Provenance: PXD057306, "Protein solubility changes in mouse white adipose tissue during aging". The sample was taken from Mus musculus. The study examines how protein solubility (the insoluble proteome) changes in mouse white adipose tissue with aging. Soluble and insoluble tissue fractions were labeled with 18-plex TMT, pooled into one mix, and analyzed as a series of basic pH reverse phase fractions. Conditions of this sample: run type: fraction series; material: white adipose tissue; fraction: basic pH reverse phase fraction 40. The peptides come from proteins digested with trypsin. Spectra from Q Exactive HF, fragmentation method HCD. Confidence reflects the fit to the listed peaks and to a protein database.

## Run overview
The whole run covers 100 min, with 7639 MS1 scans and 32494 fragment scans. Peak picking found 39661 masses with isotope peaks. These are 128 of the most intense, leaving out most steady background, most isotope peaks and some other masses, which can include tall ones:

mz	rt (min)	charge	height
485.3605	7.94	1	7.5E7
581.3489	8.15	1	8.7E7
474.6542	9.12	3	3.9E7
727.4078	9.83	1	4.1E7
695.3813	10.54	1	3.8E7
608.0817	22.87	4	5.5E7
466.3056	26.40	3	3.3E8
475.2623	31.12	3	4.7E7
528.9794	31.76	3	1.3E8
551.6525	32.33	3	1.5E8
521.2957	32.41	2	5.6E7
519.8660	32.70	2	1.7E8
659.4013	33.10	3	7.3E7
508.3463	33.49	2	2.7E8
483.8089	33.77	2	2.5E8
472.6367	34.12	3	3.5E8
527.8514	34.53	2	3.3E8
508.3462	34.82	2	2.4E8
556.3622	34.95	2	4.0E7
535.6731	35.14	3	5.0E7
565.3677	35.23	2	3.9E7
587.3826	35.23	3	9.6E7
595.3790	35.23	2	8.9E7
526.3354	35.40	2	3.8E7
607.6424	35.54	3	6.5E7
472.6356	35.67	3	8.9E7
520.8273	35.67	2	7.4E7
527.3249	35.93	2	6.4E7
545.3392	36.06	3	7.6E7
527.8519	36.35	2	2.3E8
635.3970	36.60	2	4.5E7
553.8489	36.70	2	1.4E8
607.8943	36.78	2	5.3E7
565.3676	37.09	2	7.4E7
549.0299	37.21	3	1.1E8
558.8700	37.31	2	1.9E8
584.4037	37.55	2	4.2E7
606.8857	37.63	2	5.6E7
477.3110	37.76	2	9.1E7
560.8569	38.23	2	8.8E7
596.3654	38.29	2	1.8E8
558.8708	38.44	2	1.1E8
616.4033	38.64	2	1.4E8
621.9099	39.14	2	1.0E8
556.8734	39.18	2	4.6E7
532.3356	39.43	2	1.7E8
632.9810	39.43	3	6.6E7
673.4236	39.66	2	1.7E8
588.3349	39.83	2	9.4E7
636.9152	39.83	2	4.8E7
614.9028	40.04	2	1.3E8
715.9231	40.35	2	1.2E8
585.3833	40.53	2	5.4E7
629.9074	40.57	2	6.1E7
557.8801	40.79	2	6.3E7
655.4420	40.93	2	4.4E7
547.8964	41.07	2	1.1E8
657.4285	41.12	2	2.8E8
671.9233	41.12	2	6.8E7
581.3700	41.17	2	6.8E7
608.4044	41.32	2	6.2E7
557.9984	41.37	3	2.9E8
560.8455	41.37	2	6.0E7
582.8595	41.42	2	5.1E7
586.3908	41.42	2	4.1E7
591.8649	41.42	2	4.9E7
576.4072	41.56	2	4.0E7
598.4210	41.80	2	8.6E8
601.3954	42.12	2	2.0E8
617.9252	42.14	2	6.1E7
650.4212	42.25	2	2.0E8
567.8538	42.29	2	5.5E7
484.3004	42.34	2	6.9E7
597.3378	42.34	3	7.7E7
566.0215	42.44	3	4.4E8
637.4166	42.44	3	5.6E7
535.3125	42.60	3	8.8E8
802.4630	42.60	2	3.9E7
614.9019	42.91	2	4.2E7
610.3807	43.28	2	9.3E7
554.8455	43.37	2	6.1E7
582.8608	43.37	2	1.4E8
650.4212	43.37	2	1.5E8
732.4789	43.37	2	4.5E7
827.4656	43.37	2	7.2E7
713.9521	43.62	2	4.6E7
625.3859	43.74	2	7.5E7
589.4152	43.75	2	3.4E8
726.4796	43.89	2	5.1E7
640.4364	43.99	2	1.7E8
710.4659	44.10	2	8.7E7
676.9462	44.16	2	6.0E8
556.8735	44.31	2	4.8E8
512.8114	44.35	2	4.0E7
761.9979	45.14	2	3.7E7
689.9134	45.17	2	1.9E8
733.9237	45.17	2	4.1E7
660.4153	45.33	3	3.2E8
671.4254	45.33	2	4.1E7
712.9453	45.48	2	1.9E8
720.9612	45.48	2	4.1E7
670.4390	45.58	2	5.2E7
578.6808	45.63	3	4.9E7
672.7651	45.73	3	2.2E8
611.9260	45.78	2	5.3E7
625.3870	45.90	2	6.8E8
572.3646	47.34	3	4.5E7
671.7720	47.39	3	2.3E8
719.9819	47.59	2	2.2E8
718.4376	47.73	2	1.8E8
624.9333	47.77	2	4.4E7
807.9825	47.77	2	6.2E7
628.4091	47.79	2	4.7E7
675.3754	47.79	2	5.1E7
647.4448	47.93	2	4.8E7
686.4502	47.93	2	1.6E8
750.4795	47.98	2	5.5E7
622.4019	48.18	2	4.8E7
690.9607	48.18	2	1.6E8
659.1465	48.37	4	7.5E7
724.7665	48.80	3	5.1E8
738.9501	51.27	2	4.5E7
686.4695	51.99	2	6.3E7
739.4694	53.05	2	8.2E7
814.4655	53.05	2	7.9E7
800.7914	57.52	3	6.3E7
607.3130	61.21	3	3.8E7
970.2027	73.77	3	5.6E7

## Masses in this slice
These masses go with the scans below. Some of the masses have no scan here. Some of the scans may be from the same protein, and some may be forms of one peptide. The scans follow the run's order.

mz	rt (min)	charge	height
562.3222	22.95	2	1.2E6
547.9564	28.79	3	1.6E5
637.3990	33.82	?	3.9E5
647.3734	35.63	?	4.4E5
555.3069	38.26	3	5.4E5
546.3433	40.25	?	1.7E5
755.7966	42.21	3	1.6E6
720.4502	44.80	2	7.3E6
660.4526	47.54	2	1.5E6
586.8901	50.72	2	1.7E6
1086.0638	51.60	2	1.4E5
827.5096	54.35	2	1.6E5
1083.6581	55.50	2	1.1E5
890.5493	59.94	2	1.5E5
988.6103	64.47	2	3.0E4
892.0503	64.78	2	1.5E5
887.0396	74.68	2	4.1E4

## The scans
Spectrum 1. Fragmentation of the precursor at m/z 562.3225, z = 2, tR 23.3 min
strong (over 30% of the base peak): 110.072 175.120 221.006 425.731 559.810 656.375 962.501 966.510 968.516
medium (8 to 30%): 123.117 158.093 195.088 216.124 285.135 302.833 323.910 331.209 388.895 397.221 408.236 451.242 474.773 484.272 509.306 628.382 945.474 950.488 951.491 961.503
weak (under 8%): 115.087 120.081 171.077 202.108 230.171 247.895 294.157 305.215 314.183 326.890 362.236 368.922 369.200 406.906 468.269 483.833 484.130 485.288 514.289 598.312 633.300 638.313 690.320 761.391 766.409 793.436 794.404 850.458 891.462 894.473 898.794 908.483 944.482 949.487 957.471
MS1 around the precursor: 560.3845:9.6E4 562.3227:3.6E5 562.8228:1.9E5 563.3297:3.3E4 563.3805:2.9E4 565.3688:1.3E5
Peak labels: {"y1": 175.120, "y3": 331.209, "y4": 468.269, "b1": 362.236, "b2": 509.306, "b3": 656.375, "b4": 793.436, "b4²⁺": 397.221, "b5": 850.458, "b5²⁺": 425.731, "y1-NH3": 158.093, "y3-NH3": 314.183, "y4-NH3": 451.242, "y5-NH3": 598.312, "a3": 628.382, "internal HGV": 294.157, "imm H": 110.072, "imm F": 120.081, "intact tag": 305.215}
Candidates, best first:
1) [TMTpro]-GFFHGVR (prob. 0.99)
From: Tricarboxylate transport protein, mitochondrial (Slc25a1, Q8JZU2)

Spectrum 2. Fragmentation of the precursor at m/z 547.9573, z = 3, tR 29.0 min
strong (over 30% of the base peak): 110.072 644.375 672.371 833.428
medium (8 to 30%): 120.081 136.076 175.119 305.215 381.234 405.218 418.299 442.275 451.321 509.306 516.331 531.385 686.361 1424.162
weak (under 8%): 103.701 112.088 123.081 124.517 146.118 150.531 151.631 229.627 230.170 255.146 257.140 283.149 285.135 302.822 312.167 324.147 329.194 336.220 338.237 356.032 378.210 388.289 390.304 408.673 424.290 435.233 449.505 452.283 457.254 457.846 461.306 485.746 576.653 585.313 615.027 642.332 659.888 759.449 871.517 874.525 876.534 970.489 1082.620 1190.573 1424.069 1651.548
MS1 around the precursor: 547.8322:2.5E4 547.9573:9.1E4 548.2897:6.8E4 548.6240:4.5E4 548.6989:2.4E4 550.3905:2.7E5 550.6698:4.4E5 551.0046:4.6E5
Peak labels: {"y1": 175.119, "y3": 329.194, "y4": 457.254, "y5": 585.313, "y6": 686.361, "y7": 833.428, "y8": 970.489, "y8²⁺": 485.746, "y10": 1190.573, "b1": 452.283, "b2": 509.306, "b3": 672.371, "b4²⁺": 405.218, "y2-NH3": 255.146, "y3-NH3": 312.167, "a1": 424.290, "a3": 644.375, "internal HF-CO": 257.140, "internal HF": 285.135, "imm H": 110.072, "imm R-NH3": 112.088, "imm F": 120.081, "imm Y": 136.076, "intact tag": 305.215}
Candidates, best first:
1) [TMTpro]-FGYHFTQQGPR (prob. 0.99)
From: Tropomodulin-1 (Tmod1, P49813) (or a close relative)

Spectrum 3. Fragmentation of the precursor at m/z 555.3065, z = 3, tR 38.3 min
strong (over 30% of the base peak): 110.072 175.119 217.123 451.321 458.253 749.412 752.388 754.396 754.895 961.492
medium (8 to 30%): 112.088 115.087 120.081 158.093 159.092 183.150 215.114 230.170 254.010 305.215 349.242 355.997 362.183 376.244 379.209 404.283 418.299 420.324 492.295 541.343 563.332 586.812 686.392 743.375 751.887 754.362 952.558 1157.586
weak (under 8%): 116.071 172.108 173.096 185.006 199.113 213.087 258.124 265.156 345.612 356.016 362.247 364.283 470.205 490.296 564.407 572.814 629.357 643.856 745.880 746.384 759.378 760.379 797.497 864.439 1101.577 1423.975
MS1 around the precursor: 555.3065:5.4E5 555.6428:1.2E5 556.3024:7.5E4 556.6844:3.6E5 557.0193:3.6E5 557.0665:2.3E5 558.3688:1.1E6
Peak labels: {"y1": 175.119, "y3": 379.209, "y4": 492.295, "y5": 563.332, "y6": 749.412, "y7": 864.439, "y8": 961.492, "b2": 490.296, "b6²⁺": 458.253, "b7": 1101.577, "b8²⁺": 586.812, "y1-NH3": 158.093, "y2-NH3": 215.114, "y3-NH3": 362.183, "y10-NH3": 1157.586, "b4-NH3": 686.392, "internal PD": 213.087, "internal WA": 258.124, "internal PDWA": 470.205, "imm R-NH3": 112.088, "imm F": 120.081, "imm W": 159.092, "intact tag": 305.215}
Candidates, best first:
1) [TMTpro]-GQGRPDWAIFGR (prob. 0.99)
From: Supervillin (Svil, Q8K4L3)

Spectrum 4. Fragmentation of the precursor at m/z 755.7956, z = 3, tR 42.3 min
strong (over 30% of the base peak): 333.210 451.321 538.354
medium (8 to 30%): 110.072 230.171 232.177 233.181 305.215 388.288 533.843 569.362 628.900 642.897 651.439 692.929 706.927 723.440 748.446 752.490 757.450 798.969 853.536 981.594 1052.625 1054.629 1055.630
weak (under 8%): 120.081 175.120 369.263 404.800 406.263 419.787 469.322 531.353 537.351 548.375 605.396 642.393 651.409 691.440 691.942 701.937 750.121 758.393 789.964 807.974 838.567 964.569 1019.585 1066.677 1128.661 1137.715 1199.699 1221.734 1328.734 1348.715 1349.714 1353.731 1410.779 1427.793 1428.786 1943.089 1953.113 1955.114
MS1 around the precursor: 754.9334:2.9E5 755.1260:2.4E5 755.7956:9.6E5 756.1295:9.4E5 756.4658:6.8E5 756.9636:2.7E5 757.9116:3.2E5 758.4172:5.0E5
Peak labels: {"y1": 451.321, "y2": 538.354, "y3": 651.439, "y4": 752.490, "y5": 853.536, "y6": 981.594, "y7": 1128.661, "y8": 1199.699, "y9": 1328.734, "b1": 406.263, "b2": 838.567, "b2²⁺": 419.787, "b3²⁺": 469.322, "b4": 1066.677, "b4²⁺": 533.843, "b5": 1137.715, "b5²⁺": 569.362, "b6²⁺": 642.897, "b7²⁺": 706.927, "b8²⁺": 757.450, "b9²⁺": 807.974, "y6-NH3": 964.569, "y10-NH3": 1410.779, "b8-H2O²⁺": 748.446, "b9-H2O²⁺": 798.969, "precursor-NH3³⁺": 750.121, "imm F": 120.081, "intact tag": 305.215}
Candidates, best first:
1) [TMTpro]-TK[TMTpro]VEAFQTTISK[TMTpro] (prob. 0.99)
From: Proteasome activator complex subunit 2 (Psme2, P97372)

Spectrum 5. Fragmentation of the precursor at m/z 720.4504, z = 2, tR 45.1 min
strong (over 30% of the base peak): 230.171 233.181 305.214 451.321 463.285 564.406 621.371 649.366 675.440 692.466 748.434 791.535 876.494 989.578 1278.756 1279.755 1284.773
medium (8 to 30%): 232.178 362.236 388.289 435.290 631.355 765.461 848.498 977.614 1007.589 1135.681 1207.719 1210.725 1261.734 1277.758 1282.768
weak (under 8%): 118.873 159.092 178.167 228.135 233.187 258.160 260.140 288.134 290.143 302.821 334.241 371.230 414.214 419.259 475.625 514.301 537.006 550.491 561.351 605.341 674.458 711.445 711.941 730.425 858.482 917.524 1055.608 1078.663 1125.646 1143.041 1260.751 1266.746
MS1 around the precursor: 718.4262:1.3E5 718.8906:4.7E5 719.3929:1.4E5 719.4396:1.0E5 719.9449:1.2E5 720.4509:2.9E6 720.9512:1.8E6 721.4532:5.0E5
Peak labels: {"y1": 451.321, "y2": 564.406, "y3": 692.466, "y4": 791.535, "y5": 977.614, "y6": 1078.663, "b1": 362.236, "b2": 463.285, "b3": 649.366, "b4": 748.434, "b5": 876.494, "b6": 989.578, "y3-H2O": 674.458, "y3-NH3": 675.440, "b3-H2O": 631.355, "b4-H2O": 730.425, "b5-H2O": 858.482, "a1": 334.241, "a2": 435.290, "a3": 621.371, "a5": 848.498, "precursor-H2O²⁺": 711.445, "precursor-NH3²⁺": 711.941, "internal VQ": 228.135, "internal TW-CO": 260.140, "internal TW": 288.134, "internal WVQ": 414.214, "imm W": 159.092, "intact tag": 305.214}
Candidates, best first:
1) [TMTpro]-GTWVQLK[TMTpro] (prob. 0.99)
From: Large ribosomal subunit protein eL21 (Rpl21, O09167)

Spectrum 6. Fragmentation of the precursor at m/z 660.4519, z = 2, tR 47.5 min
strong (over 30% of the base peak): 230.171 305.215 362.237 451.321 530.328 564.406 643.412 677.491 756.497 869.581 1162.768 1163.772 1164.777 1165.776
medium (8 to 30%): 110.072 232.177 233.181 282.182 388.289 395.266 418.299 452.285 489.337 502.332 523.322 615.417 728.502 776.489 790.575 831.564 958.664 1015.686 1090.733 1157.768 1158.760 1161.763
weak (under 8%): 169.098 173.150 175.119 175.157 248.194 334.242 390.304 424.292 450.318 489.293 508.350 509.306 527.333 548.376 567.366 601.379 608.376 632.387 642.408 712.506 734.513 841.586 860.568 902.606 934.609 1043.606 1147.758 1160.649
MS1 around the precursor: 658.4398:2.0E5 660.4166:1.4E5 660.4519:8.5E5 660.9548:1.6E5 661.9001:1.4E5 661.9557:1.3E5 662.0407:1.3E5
Peak labels: {"y1": 451.321, "y2": 564.406, "y3": 677.491, "y4": 790.575, "y6": 958.664, "b1": 362.237, "b3": 530.328, "b4": 643.412, "b5": 756.497, "b6": 869.581, "a1": 334.242, "a3": 502.332, "a4": 615.417, "a5": 728.502, "a6": 841.586, "internal PA": 169.098, "internal PAL": 282.182, "internal PALL": 395.266, "internal PALLI": 508.350, "intact tag": 305.215}
Candidates, best first:
1) [TMTpro]-GPALLIK[TMTpro] (prob. 0.90)
From: Sterile alpha motif domain-containing protein 9-like (Samd9l, Q69Z37)

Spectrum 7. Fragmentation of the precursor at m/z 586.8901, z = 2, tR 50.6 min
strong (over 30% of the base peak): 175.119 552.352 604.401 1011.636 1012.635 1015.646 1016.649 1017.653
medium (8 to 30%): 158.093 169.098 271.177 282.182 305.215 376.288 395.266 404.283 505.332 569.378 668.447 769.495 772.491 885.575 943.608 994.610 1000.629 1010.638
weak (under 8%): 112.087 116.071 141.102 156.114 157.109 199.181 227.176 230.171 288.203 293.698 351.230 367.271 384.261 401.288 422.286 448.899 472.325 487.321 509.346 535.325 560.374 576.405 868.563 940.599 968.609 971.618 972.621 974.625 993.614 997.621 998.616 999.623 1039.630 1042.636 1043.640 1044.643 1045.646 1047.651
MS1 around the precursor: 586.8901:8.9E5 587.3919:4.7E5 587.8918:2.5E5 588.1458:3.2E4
Peak labels: {"y1": 175.119, "y2": 288.203, "y3": 401.288, "y4": 472.325, "y5": 569.378, "y6": 668.447, "y7": 769.495, "b1": 404.283, "b2": 505.332, "b3": 604.401, "b5": 772.491, "b6": 885.575, "y1-H2O": 157.109, "y1-NH3": 158.093, "y2-NH3": 271.177, "y3-NH3": 384.261, "y5-NH3": 552.352, "b2-H2O": 487.321, "a1": 376.288, "a3": 576.405, "internal PAL": 282.182, "internal PALL": 395.266, "imm R-NH3": 112.087, "intact tag": 305.215}
Candidates, best first:
1) [TMTpro]-VTVPALLR (prob. 0.99)
From: N-acyl-aromatic-L-amino acid amidohydrolase (carboxylate-forming) (Acy3, Q91XE4)

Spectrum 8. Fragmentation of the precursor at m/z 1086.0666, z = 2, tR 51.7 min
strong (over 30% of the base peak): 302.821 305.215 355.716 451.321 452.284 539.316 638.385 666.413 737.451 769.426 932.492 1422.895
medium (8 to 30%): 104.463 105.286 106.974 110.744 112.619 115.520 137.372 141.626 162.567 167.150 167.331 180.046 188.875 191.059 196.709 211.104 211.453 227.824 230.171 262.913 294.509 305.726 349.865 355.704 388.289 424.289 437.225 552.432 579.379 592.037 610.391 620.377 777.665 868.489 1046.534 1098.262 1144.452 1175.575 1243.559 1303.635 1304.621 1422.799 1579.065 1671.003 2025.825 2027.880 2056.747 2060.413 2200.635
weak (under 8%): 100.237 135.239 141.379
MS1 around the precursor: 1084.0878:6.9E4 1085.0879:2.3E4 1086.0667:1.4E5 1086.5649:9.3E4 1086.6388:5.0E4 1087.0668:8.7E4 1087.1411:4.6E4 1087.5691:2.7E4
Peak labels: {"y1": 451.321, "y2": 579.379, "y3": 666.413, "y4": 737.451, "y5": 868.489, "b1": 452.284, "b2": 539.316, "b3": 638.385, "b4": 769.426, "b5": 932.492, "b6": 1046.534, "b7": 1175.575, "b8": 1303.635, "b3-H2O": 620.377, "a1": 424.289, "a3": 610.391, "intact tag": 305.215}
Candidates, best first:
1) [TMTpro]-FSVMYNEQMASQK[TMTpro] (prob. 0.99)
From: UbiE1 (Tmt1a, Q1XG79)

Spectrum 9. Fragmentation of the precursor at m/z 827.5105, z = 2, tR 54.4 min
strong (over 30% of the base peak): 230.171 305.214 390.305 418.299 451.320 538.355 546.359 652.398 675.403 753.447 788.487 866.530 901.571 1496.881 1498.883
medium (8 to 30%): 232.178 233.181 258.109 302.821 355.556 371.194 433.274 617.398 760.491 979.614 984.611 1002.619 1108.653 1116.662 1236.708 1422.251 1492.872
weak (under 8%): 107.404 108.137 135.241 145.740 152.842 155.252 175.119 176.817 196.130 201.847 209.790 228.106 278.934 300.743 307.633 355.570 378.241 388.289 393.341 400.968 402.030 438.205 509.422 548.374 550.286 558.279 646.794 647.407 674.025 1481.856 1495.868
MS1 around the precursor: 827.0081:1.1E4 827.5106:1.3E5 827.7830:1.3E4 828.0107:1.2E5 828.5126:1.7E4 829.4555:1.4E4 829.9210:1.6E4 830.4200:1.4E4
Peak labels: {"y1": 451.320, "y2": 538.355, "y3": 652.398, "y4": 753.447, "y5": 866.530, "y6": 979.614, "y7": 1108.653, "y8": 1236.708, "b1": 418.299, "b2": 546.359, "b3": 675.403, "b4": 788.487, "b5": 901.571, "b6": 1002.619, "b7": 1116.662, "b6-H2O": 984.611, "a1": 390.305, "a3": 647.407, "a4": 760.491, "internal QE": 258.109, "internal QEI": 371.194, "intact tag": 305.214}
Candidates, best first:
1) [TMTpro]-LQEILTNSK[TMTpro] (prob. 0.99)
From: GRIP1-associated protein 1 (Gripap1, Q8VD04)

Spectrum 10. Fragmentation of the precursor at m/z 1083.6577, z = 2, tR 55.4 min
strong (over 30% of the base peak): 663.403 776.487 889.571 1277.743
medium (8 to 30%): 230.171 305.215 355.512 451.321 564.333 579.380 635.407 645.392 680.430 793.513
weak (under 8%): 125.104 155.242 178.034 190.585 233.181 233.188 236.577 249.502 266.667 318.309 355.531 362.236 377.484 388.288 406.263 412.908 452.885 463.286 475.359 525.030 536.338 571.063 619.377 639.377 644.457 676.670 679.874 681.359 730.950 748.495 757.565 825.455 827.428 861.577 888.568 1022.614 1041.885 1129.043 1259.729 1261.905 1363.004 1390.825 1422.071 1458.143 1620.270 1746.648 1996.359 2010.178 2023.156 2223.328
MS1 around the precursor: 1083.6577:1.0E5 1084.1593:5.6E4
Peak labels: {"y1": 451.321, "y2": 579.380, "y3": 680.430, "y4": 793.513, "y6": 1022.614, "y9": 1277.743, "y9²⁺": 639.377, "y10": 1390.825, "b1": 406.263, "b2": 463.286, "b3": 564.333, "b4": 663.403, "b5": 776.487, "b6": 889.571, "y9-H2O": 1259.729, "b4-H2O": 645.392, "a3": 536.338, "a4": 635.407, "a5": 748.495, "a6": 861.577, "intact tag": 305.215}
Candidates, best first:
1) [TMTpro]-TGTVLIPGTTQLTQK[TMTpro] (prob. 0.99)
From: Acyl-coenzyme A synthetase ACSM3, mitochondrial (Acsm3, Q3UNX5)

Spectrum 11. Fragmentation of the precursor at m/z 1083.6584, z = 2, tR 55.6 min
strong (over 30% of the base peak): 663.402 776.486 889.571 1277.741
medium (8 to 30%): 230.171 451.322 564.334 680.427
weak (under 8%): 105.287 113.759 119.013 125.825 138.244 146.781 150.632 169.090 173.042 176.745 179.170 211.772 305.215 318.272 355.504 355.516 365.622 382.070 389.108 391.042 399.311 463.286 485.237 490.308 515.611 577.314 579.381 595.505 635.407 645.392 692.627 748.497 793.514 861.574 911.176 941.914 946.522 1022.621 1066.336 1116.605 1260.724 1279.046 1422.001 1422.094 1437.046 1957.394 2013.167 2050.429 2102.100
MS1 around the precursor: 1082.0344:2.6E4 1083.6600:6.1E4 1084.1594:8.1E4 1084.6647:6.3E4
Same precursor as scan 10 and at about the same time. The peaks in common include scan 10's b5, b6, y1, y2, y3, y4, y6 and y9.
Peak labels: {"y1": 451.322, "y2": 579.381, "y3": 680.427, "y4": 793.514, "y6": 1022.621, "y9": 1277.741, "b2": 463.286, "b3": 564.334, "b4": 663.402, "b5": 776.486, "b6": 889.571, "y9-NH3": 1260.724, "b4-H2O": 645.392, "a4": 635.407, "a5": 748.497, "a6": 861.574, "internal PGTTQ": 485.237, "intact tag": 305.215}
Candidates, best first:
1) [TMTpro]-TGTVLIPGTTQLTQK[TMTpro] (prob. 0.99)
From: Acyl-coenzyme A synthetase ACSM3, mitochondrial (Acsm3, Q3UNX5)

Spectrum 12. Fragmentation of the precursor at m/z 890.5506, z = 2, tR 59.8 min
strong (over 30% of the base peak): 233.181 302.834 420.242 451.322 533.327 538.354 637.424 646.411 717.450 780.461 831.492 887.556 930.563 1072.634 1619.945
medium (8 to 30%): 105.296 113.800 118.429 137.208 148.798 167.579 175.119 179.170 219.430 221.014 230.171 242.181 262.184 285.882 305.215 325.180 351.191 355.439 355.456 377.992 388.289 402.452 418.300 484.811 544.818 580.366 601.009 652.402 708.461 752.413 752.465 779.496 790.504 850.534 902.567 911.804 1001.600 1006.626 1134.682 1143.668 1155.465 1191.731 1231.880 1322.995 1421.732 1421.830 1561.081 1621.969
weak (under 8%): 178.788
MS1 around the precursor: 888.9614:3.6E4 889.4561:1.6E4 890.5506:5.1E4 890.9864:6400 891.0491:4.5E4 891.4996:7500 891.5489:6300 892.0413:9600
Peak labels: {"y1": 451.322, "y2": 538.354, "y3": 637.424, "y4": 708.461, "y5": 779.496, "y6": 850.534, "y8": 1006.626, "y10": 1134.682, "b1": 420.242, "b2": 533.327, "b3": 646.411, "b4": 717.450, "b6": 831.492, "b7": 930.563, "b8": 1001.600, "b9": 1072.634, "b10": 1143.668, "a7": 902.567, "intact tag": 305.215}
Candidates, best first:
1) [TMTpro]-DLLAGGVAAAVSK[TMTpro] (prob. 0.99)
From: ADP/ATP translocase 4 (Slc25a31, Q3V132)

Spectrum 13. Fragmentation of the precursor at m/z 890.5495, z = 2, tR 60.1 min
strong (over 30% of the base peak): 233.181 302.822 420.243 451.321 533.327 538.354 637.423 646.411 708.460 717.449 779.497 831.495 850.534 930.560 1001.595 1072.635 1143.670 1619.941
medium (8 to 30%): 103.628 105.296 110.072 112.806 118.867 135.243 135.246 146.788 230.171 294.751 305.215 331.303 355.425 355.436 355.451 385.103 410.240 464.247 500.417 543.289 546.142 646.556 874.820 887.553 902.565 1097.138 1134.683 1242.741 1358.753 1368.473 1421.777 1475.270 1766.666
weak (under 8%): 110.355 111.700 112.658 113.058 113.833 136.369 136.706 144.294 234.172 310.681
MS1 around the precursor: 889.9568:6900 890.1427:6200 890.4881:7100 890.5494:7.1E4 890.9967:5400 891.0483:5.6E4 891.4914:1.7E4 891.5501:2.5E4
The same precursor as scan 12 and at about the same time. Recurring here: scan 12's b10, y1, y2, y3, y4, y5, y6 and y10.
Peak labels: {"y1": 451.321, "y2": 538.354, "y3": 637.423, "y4": 708.460, "y5": 779.497, "y6": 850.534, "y10": 1134.683, "b1": 420.243, "b2": 533.327, "b3": 646.411, "b4": 717.449, "b6": 831.495, "b7": 930.560, "b8": 1001.595, "b9": 1072.635, "b10": 1143.670, "b11": 1242.741, "a7": 902.565, "intact tag": 305.215}
Candidates, best first:
1) [TMTpro]-DLLAGGVAAAVSK[TMTpro] (prob. 0.99)
From: ADP/ATP translocase 4 (Slc25a31, Q3V132)

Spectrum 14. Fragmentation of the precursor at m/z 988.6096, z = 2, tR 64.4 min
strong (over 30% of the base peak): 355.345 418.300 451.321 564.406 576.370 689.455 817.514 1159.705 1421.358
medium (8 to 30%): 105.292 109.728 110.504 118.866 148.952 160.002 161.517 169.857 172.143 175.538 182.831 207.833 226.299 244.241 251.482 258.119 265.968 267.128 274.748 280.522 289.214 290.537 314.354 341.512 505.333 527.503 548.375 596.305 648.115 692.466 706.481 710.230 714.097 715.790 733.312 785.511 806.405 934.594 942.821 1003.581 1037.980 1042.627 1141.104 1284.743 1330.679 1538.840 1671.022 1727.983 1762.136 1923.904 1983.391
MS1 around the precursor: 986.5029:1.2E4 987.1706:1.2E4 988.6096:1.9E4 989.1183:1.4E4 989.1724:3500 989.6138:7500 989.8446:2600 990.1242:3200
Peak labels: {"y1": 451.321, "y2": 564.406, "y3": 692.466, "y5": 934.594, "y7": 1159.705, "b1": 418.300, "b2": 505.333, "b3": 576.370, "b4": 689.455, "b5": 817.514, "b7": 1042.627, "b9": 1284.743, "a3": 548.375, "internal PQIEQ": 596.305}
Candidates, best first:
1) [TMTpro]-LSALQPQIEQLK[TMTpro] (prob. 0.99)
From: Dystrophin (Dmd, P11531)

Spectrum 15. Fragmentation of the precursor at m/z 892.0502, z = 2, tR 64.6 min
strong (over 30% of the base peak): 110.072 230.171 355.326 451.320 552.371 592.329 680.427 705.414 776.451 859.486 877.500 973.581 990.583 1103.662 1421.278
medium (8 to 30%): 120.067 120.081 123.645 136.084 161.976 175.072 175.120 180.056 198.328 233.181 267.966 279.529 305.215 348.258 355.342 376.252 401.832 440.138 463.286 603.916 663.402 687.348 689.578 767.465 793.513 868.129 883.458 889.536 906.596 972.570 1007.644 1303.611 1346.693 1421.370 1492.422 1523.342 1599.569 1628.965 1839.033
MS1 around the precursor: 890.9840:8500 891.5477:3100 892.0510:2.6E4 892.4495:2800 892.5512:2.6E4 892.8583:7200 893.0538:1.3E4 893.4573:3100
Peak labels: {"y1": 451.320, "y2": 552.371, "y3": 680.427, "y4": 793.513, "y5": 906.596, "y6": 1007.644, "b1": 376.252, "b2": 463.286, "b3": 592.329, "b4": 705.414, "b5": 776.451, "b6": 877.500, "b7": 990.583, "b8": 1103.662, "y3-NH3": 663.402, "b6-H2O": 859.486, "b7-H2O": 972.570, "a1": 348.258, "intact tag": 305.215}
Candidates, best first:
1) [TMTpro]-ASELATLIQTK[TMTpro] (prob. 0.99)
From: Supervillin (Svil, Q8K4L3)

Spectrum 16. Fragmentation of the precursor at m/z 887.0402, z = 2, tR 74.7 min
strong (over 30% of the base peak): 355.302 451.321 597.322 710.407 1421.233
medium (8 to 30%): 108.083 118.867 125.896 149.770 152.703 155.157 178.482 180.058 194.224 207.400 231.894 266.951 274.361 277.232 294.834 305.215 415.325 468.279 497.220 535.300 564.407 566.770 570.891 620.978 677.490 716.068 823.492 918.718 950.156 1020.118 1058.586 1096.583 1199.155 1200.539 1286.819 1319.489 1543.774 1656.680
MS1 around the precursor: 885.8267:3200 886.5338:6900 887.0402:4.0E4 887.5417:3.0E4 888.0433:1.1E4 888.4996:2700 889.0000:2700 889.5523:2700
Peak labels: {"y1": 451.321, "y2": 564.407, "y3": 677.490, "b1": 468.279, "b2": 597.322, "b3": 710.407, "b4": 823.492, "b7": 1096.583, "intact tag": 305.215}
Candidates, best first:
1) [TMTpro]-YEIIASDLLK[TMTpro] (prob. 0.99)
From: UDP-glucuronosyltransferase 1A6 (Ugt1a6, Q64435)

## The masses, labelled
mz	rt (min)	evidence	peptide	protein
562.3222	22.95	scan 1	[TMTpro]-GFFHGVR	Slc25a1
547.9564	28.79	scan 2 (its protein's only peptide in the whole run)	[TMTpro]-FGYHFTQQGPR	Tmod1 (or a close relative) (rests on one peptide)
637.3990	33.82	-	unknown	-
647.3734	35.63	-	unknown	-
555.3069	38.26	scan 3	[TMTpro]-GQGRPDWAIFGR	Svil
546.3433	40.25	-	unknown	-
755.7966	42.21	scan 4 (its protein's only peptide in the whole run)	[TMTpro]-TK[TMTpro]VEAFQTTISK[TMTpro]	Psme2 (rests on one peptide)
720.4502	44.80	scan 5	[TMTpro]-GTWVQLK[TMTpro]	Rpl21
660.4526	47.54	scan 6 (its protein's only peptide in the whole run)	[TMTpro]-GPALLIK[TMTpro]	Samd9l (rests on one peptide)
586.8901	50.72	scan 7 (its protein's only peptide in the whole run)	[TMTpro]-VTVPALLR	Acy3 (rests on one peptide)
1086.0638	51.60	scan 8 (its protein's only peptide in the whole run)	[TMTpro]-FSVMYNEQMASQK[TMTpro]	Tmt1a (rests on one peptide)
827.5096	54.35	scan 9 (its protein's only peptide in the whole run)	[TMTpro]-LQEILTNSK[TMTpro]	Gripap1 (rests on one peptide)
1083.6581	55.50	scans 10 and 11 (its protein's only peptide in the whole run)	[TMTpro]-TGTVLIPGTTQLTQK[TMTpro]	Acsm3 (rests on one peptide)
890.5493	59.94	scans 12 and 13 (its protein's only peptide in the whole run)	[TMTpro]-DLLAGGVAAAVSK[TMTpro]	Slc25a31 (rests on one peptide)
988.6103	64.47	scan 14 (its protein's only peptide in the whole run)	[TMTpro]-LSALQPQIEQLK[TMTpro]	Dmd (rests on one peptide)
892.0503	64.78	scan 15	[TMTpro]-ASELATLIQTK[TMTpro]	Svil
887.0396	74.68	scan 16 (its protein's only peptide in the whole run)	[TMTpro]-YEIIASDLLK[TMTpro]	Ugt1a6 (rests on one peptide)

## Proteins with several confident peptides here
- Scans 3 and 15: 2 peptides of Supervillin (Svil, Q8K4L3). These scans cover residues 1452-1462 and 1610-1621 of its 2170 residues.